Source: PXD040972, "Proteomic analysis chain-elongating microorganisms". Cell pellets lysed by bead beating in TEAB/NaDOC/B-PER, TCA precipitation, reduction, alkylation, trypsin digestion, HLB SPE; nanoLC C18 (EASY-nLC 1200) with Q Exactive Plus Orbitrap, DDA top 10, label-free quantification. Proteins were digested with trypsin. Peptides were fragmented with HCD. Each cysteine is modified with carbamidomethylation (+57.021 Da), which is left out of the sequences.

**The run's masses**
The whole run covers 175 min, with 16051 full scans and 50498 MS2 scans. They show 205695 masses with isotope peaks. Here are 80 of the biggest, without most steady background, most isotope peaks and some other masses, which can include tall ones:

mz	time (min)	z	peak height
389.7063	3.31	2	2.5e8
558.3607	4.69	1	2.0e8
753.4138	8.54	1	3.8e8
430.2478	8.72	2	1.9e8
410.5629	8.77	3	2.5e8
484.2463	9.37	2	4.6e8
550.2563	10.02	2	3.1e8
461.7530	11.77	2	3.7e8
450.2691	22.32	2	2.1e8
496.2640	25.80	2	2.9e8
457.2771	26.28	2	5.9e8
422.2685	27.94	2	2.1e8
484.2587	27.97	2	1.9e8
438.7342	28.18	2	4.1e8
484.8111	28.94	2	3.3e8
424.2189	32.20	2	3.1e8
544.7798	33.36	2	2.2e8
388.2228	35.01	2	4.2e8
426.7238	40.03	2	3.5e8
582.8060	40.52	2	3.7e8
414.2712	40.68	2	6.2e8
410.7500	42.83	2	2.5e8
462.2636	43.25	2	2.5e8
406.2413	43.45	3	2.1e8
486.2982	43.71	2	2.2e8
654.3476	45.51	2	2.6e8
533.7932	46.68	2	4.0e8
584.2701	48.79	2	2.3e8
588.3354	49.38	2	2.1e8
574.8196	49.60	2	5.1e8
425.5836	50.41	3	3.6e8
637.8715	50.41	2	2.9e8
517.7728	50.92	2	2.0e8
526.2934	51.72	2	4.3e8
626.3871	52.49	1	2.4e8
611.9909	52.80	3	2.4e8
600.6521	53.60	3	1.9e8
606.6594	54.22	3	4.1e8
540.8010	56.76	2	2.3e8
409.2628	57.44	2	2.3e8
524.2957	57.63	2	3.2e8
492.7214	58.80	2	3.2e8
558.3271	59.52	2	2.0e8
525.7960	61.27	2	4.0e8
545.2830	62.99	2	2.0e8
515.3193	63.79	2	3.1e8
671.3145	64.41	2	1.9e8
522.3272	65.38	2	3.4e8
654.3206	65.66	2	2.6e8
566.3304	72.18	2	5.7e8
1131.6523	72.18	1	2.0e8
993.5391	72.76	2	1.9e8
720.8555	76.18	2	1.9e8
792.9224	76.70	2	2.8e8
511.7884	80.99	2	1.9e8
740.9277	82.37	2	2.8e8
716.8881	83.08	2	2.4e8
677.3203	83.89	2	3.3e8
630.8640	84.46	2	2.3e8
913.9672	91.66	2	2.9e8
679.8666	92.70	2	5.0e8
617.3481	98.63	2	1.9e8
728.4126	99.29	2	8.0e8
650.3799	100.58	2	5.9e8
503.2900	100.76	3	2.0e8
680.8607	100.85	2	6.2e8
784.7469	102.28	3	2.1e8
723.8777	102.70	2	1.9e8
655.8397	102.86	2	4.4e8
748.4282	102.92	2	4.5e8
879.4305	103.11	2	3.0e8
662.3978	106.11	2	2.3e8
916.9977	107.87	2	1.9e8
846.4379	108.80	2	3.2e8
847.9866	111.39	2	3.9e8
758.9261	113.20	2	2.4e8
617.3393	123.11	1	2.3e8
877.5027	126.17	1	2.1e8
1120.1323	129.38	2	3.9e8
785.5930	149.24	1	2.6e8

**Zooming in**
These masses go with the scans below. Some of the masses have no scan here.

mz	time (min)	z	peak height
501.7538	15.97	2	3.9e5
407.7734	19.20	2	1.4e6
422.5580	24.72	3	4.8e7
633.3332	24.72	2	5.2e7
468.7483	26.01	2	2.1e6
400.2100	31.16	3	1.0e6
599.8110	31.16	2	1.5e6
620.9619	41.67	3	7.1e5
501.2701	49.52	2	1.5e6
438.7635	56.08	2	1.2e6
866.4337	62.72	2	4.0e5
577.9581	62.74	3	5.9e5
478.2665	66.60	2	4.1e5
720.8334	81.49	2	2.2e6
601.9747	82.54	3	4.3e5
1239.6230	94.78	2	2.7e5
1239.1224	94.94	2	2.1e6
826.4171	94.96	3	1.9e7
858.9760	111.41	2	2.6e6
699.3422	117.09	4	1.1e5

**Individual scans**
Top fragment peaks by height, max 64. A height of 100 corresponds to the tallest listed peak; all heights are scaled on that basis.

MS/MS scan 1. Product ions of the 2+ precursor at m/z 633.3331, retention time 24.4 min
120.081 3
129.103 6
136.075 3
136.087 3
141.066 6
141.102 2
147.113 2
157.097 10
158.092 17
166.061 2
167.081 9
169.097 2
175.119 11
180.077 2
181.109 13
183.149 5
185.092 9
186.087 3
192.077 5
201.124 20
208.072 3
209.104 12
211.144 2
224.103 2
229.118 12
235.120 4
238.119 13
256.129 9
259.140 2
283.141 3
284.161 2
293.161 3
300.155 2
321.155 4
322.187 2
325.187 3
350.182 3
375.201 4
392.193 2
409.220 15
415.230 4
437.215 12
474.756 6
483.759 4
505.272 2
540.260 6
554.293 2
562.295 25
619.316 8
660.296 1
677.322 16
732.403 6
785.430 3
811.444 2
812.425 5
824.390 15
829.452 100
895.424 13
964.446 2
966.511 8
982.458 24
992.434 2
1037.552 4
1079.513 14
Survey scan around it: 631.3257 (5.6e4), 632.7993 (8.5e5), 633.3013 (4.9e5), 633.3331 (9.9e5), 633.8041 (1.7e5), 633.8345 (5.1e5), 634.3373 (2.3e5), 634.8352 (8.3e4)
Proposed peptide: DIAHPINTQTR
Estimated confidence: confident, 99%
Fragment annotation:
- y_1, 175.119
- y_4, 505.272
- y_5, 619.316
- y_6, 732.403
- y_7, 829.452
- y_7(2+), 415.230
- y_8, 966.511
- y_8(2+), 483.759
- y_9, 1037.552
- b_2, 229.118
- b_3, 300.155
- b_4, 437.215
- y_1-NH3, 158.092
- y_2-NH3, 259.140
- y_7-H2O, 811.444
- y_7-NH3, 812.425
- y_8-H2O(2+), 474.756
- a_2, 201.124
- a_4, 409.220
- int(AH-CO), 181.109
- int(PI-CO), 183.149
- int(AH), 209.104
- int(PI), 211.144
- int(HP), 235.120
- int(IAH), 322.187
- int(PIN), 325.187
- int(PINTQ), 554.293

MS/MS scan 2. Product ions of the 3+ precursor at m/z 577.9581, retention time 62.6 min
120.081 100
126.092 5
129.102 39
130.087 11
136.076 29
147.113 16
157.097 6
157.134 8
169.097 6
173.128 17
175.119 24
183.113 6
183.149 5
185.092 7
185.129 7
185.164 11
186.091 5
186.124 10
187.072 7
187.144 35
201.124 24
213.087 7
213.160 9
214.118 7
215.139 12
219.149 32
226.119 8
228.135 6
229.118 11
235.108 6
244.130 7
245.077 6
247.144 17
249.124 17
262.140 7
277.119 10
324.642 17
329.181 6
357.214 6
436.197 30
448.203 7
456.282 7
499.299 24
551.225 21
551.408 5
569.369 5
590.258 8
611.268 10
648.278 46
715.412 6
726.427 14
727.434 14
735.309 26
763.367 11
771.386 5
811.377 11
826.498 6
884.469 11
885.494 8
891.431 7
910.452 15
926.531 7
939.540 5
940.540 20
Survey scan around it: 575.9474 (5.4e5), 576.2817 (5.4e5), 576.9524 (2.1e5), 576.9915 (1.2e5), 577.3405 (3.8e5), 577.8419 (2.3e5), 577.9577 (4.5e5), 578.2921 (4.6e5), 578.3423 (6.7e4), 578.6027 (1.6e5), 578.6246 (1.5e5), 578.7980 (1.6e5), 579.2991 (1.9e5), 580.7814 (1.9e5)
Proposed peptide: DKIVLADEISPDTCR
Estimated confidence: confident, 99%
Fragment annotation:
- y_1, 175.119
- y_3, 436.197
- y_4, 551.225
- y_5, 648.278
- y_5(2+), 324.642
- y_6, 735.309
- b_2, 244.130
- b_3, 357.214
- b_4, 456.282
- b_5, 569.369
- b_8, 884.469
- b_2-H2O, 226.119

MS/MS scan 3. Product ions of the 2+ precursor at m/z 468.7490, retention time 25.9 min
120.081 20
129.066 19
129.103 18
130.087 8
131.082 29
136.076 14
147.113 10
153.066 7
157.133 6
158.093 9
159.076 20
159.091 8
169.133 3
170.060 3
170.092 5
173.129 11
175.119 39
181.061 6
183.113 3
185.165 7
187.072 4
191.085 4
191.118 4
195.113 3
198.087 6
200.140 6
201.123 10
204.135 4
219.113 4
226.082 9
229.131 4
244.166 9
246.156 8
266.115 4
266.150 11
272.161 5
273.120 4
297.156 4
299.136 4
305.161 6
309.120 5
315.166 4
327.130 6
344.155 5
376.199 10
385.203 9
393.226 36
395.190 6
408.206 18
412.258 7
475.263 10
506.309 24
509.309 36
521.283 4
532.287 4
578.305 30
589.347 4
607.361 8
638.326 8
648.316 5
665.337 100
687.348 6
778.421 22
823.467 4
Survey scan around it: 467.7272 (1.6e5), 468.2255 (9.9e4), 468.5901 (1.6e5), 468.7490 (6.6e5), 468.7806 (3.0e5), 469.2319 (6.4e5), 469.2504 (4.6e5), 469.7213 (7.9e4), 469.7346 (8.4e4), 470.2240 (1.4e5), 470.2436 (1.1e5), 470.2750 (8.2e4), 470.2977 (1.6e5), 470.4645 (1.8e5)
Proposed peptide: SAISGQAFR
Estimated confidence: fairly confident, 95%
Fragment annotation:
- y_1, 175.119
- y_3, 393.226
- y_4, 521.283
- y_5, 578.305
- y_6, 665.337
- y_7, 778.421
- b_2, 159.076
- b_3, 272.161
- y_1-NH3, 158.093
- y_2-NH3, 305.161
- y_3-NH3, 376.199
- y_6-NH3, 648.316
- a_2, 131.082
- a_3, 244.166
- int(AF-CO), 191.118
- int(AF), 219.113
- int(SGQ), 273.120
- int(SGQA), 344.155
- F immonium, 120.081
Probably co-isolated: LSNIPPAPK (2+), giving y_1 147.113, b_2 201.123, b_3 315.166, y_4 412.258, y_5 509.309, y_8 823.467

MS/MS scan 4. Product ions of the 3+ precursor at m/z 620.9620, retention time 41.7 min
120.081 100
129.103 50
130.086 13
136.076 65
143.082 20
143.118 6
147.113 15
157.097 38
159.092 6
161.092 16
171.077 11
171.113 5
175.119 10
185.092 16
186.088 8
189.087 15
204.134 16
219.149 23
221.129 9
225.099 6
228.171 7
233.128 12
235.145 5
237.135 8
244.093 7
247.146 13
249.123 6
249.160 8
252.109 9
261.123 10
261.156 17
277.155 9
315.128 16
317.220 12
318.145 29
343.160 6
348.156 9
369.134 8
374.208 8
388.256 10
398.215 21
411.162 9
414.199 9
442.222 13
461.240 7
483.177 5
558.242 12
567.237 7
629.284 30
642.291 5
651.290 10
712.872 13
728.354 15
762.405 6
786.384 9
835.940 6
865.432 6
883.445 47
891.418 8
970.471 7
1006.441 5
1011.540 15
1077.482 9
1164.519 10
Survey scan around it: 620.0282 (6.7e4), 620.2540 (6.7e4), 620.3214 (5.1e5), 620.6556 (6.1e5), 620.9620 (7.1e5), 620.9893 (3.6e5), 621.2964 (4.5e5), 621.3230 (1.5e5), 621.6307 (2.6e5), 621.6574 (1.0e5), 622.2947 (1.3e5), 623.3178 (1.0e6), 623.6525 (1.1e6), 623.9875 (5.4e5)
Proposed peptide: SPYLVHSADYVACHNK
Estimated confidence: confident, 99%
Fragment annotation:
- y_1, 147.113
- y_2, 261.156
- y_3, 398.215
- y_4, 558.242
- y_5, 629.284
- y_6, 728.354
- y_7, 891.418
- y_8, 1006.441
- y_9, 1077.482
- y_10, 1164.519
- y_11(2+), 651.290
- b_2, 185.092
- b_3, 348.156
- b_4, 461.240
- b_9, 970.471
- y_1-H2O, 129.103
- y_1-NH3, 130.086
- y_11-H2O(2+), 642.291
- a_2, 157.097
- int(ACH), 369.134
- int(PYL), 374.208
- int(HSAD), 411.162
- int(ACHN), 483.177
- Y immonium, 136.076

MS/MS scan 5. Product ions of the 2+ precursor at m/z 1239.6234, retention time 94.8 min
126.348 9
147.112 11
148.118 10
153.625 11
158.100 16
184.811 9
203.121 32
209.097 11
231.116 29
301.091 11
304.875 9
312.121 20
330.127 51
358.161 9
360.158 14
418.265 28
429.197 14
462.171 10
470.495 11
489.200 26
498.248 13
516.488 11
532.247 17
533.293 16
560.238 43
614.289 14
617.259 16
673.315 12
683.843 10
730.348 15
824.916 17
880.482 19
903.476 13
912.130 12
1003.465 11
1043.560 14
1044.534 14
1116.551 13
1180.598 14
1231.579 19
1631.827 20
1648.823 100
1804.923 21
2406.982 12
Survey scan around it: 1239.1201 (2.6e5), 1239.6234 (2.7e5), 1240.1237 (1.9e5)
Proposed peptide: MVEEAIGVPVSANHYYAIDGTIK with an M+1 precursor
Estimated confidence: confident, 99%
Fragment annotation:
- y_1, 147.112
- y_4, 418.265
- y_5, 533.293
- y_8, 880.482
- y_10, 1180.598
- y_15, 1648.823
- y_15(2+), 824.916
- y_17, 1804.923
- b_2, 231.116
- b_3, 360.158
- b_4, 489.200
- b_5, 560.238
- b_6, 673.315
- b_7, 730.348
- a_2, 203.121
- int(EEA-H2O), 312.121
- int(EEA), 330.127
- int(VEE), 358.161
- int(VEEA), 429.197

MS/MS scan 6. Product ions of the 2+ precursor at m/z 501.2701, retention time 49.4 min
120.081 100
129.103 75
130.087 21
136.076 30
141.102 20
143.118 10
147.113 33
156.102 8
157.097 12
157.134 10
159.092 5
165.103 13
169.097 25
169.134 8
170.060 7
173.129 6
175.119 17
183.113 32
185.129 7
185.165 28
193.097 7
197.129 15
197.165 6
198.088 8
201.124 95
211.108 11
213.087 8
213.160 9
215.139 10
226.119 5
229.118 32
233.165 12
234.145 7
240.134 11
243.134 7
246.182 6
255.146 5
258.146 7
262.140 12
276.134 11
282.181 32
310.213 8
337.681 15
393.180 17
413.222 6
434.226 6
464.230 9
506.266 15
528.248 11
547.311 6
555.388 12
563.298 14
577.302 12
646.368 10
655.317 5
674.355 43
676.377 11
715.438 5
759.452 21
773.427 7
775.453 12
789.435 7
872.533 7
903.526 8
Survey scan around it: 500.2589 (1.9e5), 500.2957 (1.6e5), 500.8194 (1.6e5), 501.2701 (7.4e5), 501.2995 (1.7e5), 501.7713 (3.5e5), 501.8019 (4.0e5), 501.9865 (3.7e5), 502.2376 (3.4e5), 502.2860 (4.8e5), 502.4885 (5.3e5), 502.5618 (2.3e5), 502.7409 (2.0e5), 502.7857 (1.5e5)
Proposed peptide: EVVPALMDK
Estimated confidence: confident, 99%
Fragment annotation:
- y_1, 147.113
- y_2, 262.140
- y_3, 393.180
- y_4, 506.266
- y_5, 577.302
- y_6, 674.355
- y_6(2+), 337.681
- y_7, 773.427
- b_2, 229.118
- y_1-H2O, 129.103
- y_1-NH3, 130.087
- b_2-H2O, 211.108
- a_2, 201.124
- int(PAL), 282.181
- int(PALM), 413.222
- int(PALMD), 528.248

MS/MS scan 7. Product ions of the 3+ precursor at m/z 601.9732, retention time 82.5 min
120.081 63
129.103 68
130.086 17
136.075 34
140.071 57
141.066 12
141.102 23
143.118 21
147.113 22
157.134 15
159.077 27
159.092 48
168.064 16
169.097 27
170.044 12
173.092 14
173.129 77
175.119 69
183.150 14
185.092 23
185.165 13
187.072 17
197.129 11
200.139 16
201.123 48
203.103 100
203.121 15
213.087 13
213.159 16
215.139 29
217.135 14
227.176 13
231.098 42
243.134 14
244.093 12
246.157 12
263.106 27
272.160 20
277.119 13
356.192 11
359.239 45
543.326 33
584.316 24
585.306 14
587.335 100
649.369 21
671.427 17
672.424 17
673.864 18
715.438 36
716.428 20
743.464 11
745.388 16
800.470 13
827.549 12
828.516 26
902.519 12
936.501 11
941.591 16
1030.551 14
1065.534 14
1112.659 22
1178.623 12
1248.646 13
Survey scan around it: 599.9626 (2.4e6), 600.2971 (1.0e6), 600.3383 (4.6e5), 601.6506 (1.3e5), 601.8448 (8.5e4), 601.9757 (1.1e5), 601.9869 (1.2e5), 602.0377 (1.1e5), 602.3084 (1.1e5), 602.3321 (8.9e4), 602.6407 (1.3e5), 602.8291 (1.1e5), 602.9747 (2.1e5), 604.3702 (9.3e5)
Proposed peptide: TEGSMDAGNLIKPMLAR
Estimated confidence: leaning, 65%
Alternatives: TEGSMDAGNLLKPMLAR, doubtful, 30%
Leucine and isoleucine cannot be told apart here.
Fragment annotation for the first candidate:
- y_1, 175.119
- y_2, 246.157
- y_3, 359.239
- y_5, 587.335
- y_6, 715.438
- y_7, 828.516
- y_8, 941.591
- y_10, 1112.659
- b_2, 231.098
- b_2-H2O, 213.087
- a_2, 203.103
- int(DAG), 244.093
- int(AGNL), 356.192

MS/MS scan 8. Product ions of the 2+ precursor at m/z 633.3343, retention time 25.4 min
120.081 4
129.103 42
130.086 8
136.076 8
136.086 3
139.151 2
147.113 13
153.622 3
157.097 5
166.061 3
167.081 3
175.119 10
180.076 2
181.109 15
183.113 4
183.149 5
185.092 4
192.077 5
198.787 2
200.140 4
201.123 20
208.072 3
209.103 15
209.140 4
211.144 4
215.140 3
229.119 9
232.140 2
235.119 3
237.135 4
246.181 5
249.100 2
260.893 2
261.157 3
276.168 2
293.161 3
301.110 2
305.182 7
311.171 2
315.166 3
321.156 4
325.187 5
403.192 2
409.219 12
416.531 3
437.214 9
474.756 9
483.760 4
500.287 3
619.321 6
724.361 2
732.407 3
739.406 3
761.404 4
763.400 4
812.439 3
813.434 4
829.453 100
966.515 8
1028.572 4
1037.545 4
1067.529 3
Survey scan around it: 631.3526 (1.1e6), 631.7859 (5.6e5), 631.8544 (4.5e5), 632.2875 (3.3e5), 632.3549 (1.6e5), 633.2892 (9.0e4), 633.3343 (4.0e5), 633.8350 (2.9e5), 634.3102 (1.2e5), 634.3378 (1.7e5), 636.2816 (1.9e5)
Same precursor as scan 1. The peaks in common include scan 1's b_4, y_1, y_5, y_6, y_7, y_8, y_8(2+) and y_9.
Proposed peptide: DIAHPINTQTR
Estimated confidence: confident, 99%
Fragment annotation:
- y_1, 175.119
- y_2, 276.168
- y_5, 619.321
- y_6, 732.407
- y_7, 829.453
- y_8, 966.515
- y_8(2+), 483.760
- y_9, 1037.545
- b_2, 229.119
- b_4, 437.214
- b_7, 761.404
- y_7-NH3, 812.439
- y_8-H2O(2+), 474.756
- a_2, 201.123
- a_4, 409.219
- int(AH-CO), 181.109
- int(PI-CO), 183.149
- int(AH), 209.103
- int(PI), 211.144
- int(HP), 235.119
- int(PIN), 325.187

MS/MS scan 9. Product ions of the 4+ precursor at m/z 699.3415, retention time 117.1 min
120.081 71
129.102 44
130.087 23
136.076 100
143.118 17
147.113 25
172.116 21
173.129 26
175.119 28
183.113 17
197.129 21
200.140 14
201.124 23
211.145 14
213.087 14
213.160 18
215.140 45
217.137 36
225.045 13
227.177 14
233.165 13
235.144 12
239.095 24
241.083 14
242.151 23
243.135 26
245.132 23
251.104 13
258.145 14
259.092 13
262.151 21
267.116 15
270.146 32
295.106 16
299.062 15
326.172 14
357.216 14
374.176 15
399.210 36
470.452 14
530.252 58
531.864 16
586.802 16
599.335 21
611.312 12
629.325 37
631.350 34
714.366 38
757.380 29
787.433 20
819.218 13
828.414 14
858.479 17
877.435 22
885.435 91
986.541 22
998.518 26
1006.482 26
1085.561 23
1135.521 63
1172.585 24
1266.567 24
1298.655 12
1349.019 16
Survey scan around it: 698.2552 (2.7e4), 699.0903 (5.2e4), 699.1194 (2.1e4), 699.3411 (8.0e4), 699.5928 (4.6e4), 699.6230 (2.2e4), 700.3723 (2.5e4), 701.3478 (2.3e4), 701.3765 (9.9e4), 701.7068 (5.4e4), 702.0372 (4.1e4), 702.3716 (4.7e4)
Proposed peptide: KLDEIDYEEMLELSSLGAQVMHSR with an M+1 precursor
Estimated confidence: confident, 99%
Fragment annotation:
- y_1, 175.119
- y_2, 262.151
- y_3, 399.210
- y_4, 530.252
- y_5, 629.325
- y_6, 757.380
- y_7, 828.414
- y_8, 885.435
- y_9, 998.518
- y_10, 1085.561
- y_11, 1172.585
- y_11(2+), 586.802
- b_3, 357.216
- b_5, 599.335
- b_6, 714.366
- b_7, 877.435
- b_8, 1006.482
- b_9, 1135.521
- b_10, 1266.567
- y_5-H2O, 611.312
- int(LS-CO), 173.129
- int(LS-H2O), 183.113
- int(LS), 201.124
- int(EI-CO), 215.140
- int(ML-CO), 217.137
- int(EE-H2O), 241.083
- int(LGA), 242.151
- int(EI), 243.135
- int(ML), 245.132
- int(SLG), 258.145
- int(EE), 259.092
- int(EML), 374.176
- Y immonium, 136.076

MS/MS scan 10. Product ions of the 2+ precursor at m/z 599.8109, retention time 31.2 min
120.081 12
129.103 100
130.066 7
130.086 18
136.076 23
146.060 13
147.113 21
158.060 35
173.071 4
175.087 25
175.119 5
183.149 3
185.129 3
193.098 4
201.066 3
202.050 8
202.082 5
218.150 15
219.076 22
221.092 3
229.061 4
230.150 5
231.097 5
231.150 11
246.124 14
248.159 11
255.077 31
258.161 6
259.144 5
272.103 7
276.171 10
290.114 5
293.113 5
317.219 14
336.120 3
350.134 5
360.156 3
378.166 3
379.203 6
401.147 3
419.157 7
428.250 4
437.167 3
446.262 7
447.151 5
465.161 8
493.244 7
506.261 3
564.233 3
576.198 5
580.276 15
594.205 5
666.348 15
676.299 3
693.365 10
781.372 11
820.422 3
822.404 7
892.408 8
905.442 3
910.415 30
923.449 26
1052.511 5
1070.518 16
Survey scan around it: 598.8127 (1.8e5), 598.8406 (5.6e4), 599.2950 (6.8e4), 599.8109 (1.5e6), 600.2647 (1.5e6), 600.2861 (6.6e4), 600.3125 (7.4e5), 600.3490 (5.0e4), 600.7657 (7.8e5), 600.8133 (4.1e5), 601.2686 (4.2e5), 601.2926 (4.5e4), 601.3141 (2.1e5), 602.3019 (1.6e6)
Proposed peptide: KFTEISNMTK
Estimated confidence: confident, 99%
Fragment annotation:
- y_1, 147.113
- y_2, 248.159
- y_3, 379.203
- y_4, 493.244
- y_5, 580.276
- y_6, 693.365
- y_7, 822.404
- y_8, 923.449
- y_9, 1070.518
- b_2, 276.171
- b_4, 506.261
- b_7, 820.422
- b_9, 1052.511
- y_1-H2O, 129.103
- y_1-NH3, 130.086
- y_2-H2O, 230.150
- y_8-H2O, 905.442
- b_2-H2O, 258.161
- b_2-NH3, 259.144
- int(FTE-H2O), 360.156
- int(FTE), 378.166
- F immonium, 120.081

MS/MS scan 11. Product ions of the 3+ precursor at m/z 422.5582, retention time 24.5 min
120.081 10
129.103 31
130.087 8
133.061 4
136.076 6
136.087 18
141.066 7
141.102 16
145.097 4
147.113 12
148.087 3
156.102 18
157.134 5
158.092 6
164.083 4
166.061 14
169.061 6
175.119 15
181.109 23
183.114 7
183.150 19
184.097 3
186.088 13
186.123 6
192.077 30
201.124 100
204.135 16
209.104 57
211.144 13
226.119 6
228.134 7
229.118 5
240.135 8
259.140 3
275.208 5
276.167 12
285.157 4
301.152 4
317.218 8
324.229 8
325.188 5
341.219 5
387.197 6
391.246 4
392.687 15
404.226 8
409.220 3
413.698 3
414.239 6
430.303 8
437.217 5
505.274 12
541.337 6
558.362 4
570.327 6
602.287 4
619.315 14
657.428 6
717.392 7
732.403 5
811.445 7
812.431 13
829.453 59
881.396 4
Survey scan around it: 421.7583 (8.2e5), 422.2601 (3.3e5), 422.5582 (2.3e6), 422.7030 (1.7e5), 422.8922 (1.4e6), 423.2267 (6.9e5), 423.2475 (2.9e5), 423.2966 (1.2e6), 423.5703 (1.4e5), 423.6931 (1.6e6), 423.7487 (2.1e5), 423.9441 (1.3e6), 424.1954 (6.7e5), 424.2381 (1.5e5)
Same neutral mass as scan 1, in a different charge state and at about the same time. Recurring here: that scan's b_2, b_4, y_1, y_4, y_5, y_6 and y_7.
Proposed peptide: DIAHPINTQTR
Estimated confidence: confident, 99%
Fragment annotation:
- y_1, 175.119
- y_2, 276.167
- y_3, 404.226
- y_4, 505.274
- y_5, 619.315
- y_6, 732.403
- y_7, 829.453
- b_2, 229.118
- b_4, 437.217
- y_1-NH3, 158.092
- y_2-NH3, 259.140
- y_3-NH3, 387.197
- y_5-NH3, 602.287
- y_7-H2O, 811.445
- y_7-NH3, 812.431
- a_2, 201.124
- a_4, 409.220
- int(PIN), 325.188

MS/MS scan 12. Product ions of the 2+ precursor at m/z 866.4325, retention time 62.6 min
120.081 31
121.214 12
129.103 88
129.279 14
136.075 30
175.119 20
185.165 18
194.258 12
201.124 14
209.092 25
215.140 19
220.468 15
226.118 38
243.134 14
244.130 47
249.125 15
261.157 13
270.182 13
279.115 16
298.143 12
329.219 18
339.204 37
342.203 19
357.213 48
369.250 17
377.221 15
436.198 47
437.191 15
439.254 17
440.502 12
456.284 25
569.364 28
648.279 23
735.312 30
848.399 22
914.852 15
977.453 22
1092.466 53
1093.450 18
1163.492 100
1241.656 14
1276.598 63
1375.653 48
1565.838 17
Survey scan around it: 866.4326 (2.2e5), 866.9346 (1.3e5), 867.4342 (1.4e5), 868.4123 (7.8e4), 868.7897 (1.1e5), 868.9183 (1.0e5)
Same neutral mass as scan 2, in a different charge state and at about the same time. The peaks in common include that scan's b_2, b_3, b_4, b_5, y_1, y_3, y_5 and y_6.
Proposed peptide: DKIVLADEISPDTCR
Estimated confidence: confident, 99%
Fragment annotation:
- y_1, 175.119
- y_3, 436.198
- y_5, 648.279
- y_6, 735.312
- y_7, 848.399
- y_8, 977.453
- y_9, 1092.466
- y_10, 1163.492
- y_11, 1276.598
- y_12, 1375.653
- b_2, 244.130
- b_3, 357.213
- b_4, 456.284
- b_5, 569.364
- b_2-H2O, 226.118
- b_3-H2O, 339.204
- b_4-NH3, 439.254
- a_3, 329.219
- int(IS), 201.124
- int(EI-CO), 215.140
- int(EI), 243.134

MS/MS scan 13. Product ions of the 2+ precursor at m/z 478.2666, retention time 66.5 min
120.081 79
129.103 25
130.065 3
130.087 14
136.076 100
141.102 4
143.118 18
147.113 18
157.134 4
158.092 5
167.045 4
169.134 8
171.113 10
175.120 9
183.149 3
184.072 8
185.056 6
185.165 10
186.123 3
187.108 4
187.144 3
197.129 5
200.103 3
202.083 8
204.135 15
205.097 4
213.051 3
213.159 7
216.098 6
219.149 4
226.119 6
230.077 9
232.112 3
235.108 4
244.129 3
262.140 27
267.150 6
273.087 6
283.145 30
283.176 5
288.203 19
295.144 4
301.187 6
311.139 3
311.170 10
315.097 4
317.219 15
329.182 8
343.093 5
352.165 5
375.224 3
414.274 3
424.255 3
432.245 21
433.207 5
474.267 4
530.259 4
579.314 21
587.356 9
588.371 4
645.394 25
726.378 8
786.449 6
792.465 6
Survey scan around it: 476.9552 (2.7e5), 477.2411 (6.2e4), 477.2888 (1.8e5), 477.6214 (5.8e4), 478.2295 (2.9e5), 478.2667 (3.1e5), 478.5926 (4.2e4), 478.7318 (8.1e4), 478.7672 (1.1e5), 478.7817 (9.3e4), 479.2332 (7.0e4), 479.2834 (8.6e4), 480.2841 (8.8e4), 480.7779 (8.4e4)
Proposed peptide: YFGGTLLGK
Estimated confidence: fairly confident, 90%
Fragment annotation:
- y_1, 147.113
- y_2, 204.135
- y_3, 317.219
- y_6, 588.371
- y_7, 645.394
- y_8, 792.465
- b_2, 311.139
- y_1-H2O, 129.103
- y_1-NH3, 130.087
- y_2-H2O, 186.123
- y_2-NH3, 187.108
- a_2, 283.145
- int(LG-CO), 143.118
- int(LG), 171.113
- int(FG), 205.097
- int(GGT), 216.098
- int(GGTL), 329.182
- F immonium, 120.081
- Y immonium, 136.076

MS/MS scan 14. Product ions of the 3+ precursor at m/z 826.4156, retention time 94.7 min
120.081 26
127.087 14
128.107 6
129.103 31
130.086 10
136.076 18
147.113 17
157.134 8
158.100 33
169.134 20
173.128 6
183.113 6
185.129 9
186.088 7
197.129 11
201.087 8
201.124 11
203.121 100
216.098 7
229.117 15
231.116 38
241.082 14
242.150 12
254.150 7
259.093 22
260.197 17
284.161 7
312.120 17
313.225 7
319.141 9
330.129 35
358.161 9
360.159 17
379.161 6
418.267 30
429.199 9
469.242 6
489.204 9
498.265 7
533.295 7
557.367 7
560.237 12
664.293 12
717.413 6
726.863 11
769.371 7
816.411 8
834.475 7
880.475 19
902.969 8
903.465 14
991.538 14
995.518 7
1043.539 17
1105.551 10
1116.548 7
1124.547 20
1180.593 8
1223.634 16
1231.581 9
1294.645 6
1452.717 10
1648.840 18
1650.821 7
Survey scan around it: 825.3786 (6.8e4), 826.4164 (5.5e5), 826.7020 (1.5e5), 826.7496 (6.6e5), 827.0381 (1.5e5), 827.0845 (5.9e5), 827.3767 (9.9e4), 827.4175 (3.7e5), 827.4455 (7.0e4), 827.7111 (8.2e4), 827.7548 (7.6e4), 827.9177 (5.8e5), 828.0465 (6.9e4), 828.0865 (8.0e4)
Proposed peptide: MVEEAIGVPVSANHYYAIDGTIK
Estimated confidence: confident, 99%
Fragment annotation:
- y_1, 147.113
- y_2, 260.197
- y_4, 418.267
- y_5, 533.295
- y_7, 717.413
- y_8, 880.475
- y_9, 1043.539
- y_10, 1180.593
- y_11, 1294.645
- y_13, 1452.717
- y_13(2+), 726.863
- y_15, 1648.840
- y_17(2+), 902.969
- b_2, 231.116
- b_3, 360.159
- b_4, 489.204
- b_5, 560.237
- y_1-H2O, 129.103
- y_1-NH3, 130.086
- y_4-NH3(2+), 201.124
- y_15-NH3(2+), 816.411
- a_2, 203.121
- int(AI-CO), 157.134
- int(VP-CO), 169.134
- int(AI), 185.129
- int(AN), 186.088
- int(VP), 197.129
- int(EA), 201.087
- int(VE), 229.117
- int(EE-H2O), 241.082
- int(AIG), 242.150
- int(GVP), 254.150
- int(EE), 259.093
- int(PVS), 284.161
- int(EEA-H2O), 312.120
- int(EEA), 330.129
- int(VEE), 358.161
- int(VEEA), 429.199
- int(PVSAN), 469.242
- Y immonium, 136.076
- y_17(2+) isotope, 903.465

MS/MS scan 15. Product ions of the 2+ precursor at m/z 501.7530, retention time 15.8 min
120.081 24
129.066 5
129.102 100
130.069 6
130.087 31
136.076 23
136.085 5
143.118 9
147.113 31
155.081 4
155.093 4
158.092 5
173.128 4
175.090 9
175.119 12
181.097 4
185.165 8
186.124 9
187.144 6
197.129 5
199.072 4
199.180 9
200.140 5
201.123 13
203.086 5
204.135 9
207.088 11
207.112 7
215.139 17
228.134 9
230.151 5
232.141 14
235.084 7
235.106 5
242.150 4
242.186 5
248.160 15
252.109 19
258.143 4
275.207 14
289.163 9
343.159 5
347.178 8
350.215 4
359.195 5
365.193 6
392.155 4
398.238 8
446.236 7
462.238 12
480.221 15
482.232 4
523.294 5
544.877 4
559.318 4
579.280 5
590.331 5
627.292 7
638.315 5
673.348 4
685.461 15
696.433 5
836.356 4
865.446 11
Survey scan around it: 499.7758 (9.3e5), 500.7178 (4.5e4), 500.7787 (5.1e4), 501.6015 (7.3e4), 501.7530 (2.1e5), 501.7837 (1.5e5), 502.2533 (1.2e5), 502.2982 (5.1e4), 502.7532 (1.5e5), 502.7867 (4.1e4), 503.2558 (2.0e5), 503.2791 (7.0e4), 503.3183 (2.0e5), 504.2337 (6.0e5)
Proposed peptide: HNLDFQTK
Estimated confidence: confident, 99%
Fragment annotation:
- y_1, 147.113
- y_2, 248.160
- y_4, 523.294
- y_5, 638.315
- y_7, 865.446
- b_2, 252.109
- b_3, 365.193
- b_4, 480.221
- b_5, 627.292
- y_1-H2O, 129.102
- y_1-NH3, 130.087
- y_2-H2O, 230.151
- y_3-NH3, 359.195
- b_2-NH3, 235.084
- b_3-H2O, 347.178
- int(NLD), 343.159
- F immonium, 120.081

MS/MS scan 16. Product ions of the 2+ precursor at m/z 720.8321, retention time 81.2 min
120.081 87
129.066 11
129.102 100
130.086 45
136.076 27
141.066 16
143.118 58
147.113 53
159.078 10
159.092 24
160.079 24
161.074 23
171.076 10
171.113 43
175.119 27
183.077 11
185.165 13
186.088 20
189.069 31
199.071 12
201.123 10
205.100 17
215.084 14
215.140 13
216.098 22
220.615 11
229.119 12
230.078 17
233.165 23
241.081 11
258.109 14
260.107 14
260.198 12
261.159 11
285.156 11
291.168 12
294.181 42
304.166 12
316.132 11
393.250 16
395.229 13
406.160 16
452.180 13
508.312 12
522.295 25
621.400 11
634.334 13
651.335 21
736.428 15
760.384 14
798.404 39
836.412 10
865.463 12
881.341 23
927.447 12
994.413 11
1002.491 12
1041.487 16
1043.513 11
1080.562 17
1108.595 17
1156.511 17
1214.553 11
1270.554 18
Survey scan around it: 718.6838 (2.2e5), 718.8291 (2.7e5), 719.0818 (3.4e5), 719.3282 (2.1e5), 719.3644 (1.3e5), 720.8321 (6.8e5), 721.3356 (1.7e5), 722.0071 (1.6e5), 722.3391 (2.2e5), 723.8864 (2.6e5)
Proposed peptide: VANDNEFEEVFK
Estimated confidence: fairly confident, 90%
Fragment annotation:
- y_1, 147.113
- y_2, 294.181
- y_3, 393.250
- y_4, 522.295
- y_5, 651.335
- y_6, 798.404
- y_7, 927.447
- y_8, 1041.487
- y_9, 1156.511
- y_10, 1270.554
- b_2, 171.113
- b_3, 285.156
- y_1-H2O, 129.102
- y_1-NH3, 130.086
- a_2, 143.118
- int(EFE), 406.160
- F immonium, 120.081

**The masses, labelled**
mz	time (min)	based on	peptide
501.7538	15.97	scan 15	HNLDFQTK
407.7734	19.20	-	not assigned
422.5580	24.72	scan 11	DIAHPINTQTR
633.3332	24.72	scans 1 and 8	DIAHPINTQTR
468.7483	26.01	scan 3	SAISGQAFR
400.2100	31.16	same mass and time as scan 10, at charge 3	KFTEISNMTK
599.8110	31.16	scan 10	KFTEISNMTK
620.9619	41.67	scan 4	SPYLVHSADYVACHNK
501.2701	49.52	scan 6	EVVPALMDK
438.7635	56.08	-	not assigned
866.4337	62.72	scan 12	DKIVLADEISPDTCR
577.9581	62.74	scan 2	DKIVLADEISPDTCR
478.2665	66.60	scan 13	YFGGTLLGK
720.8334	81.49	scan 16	VANDNEFEEVFK
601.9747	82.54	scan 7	TEGSMDAGNLIKPMLAR (I or L uncertain)
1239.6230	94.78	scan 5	MVEEAIGVPVSANHYYAIDGTIK with an M+1 precursor
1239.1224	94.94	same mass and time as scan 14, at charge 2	MVEEAIGVPVSANHYYAIDGTIK
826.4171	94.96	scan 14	MVEEAIGVPVSANHYYAIDGTIK
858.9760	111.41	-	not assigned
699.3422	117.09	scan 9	KLDEIDYEEMLELSSLGAQVMHSR with an M+1 precursor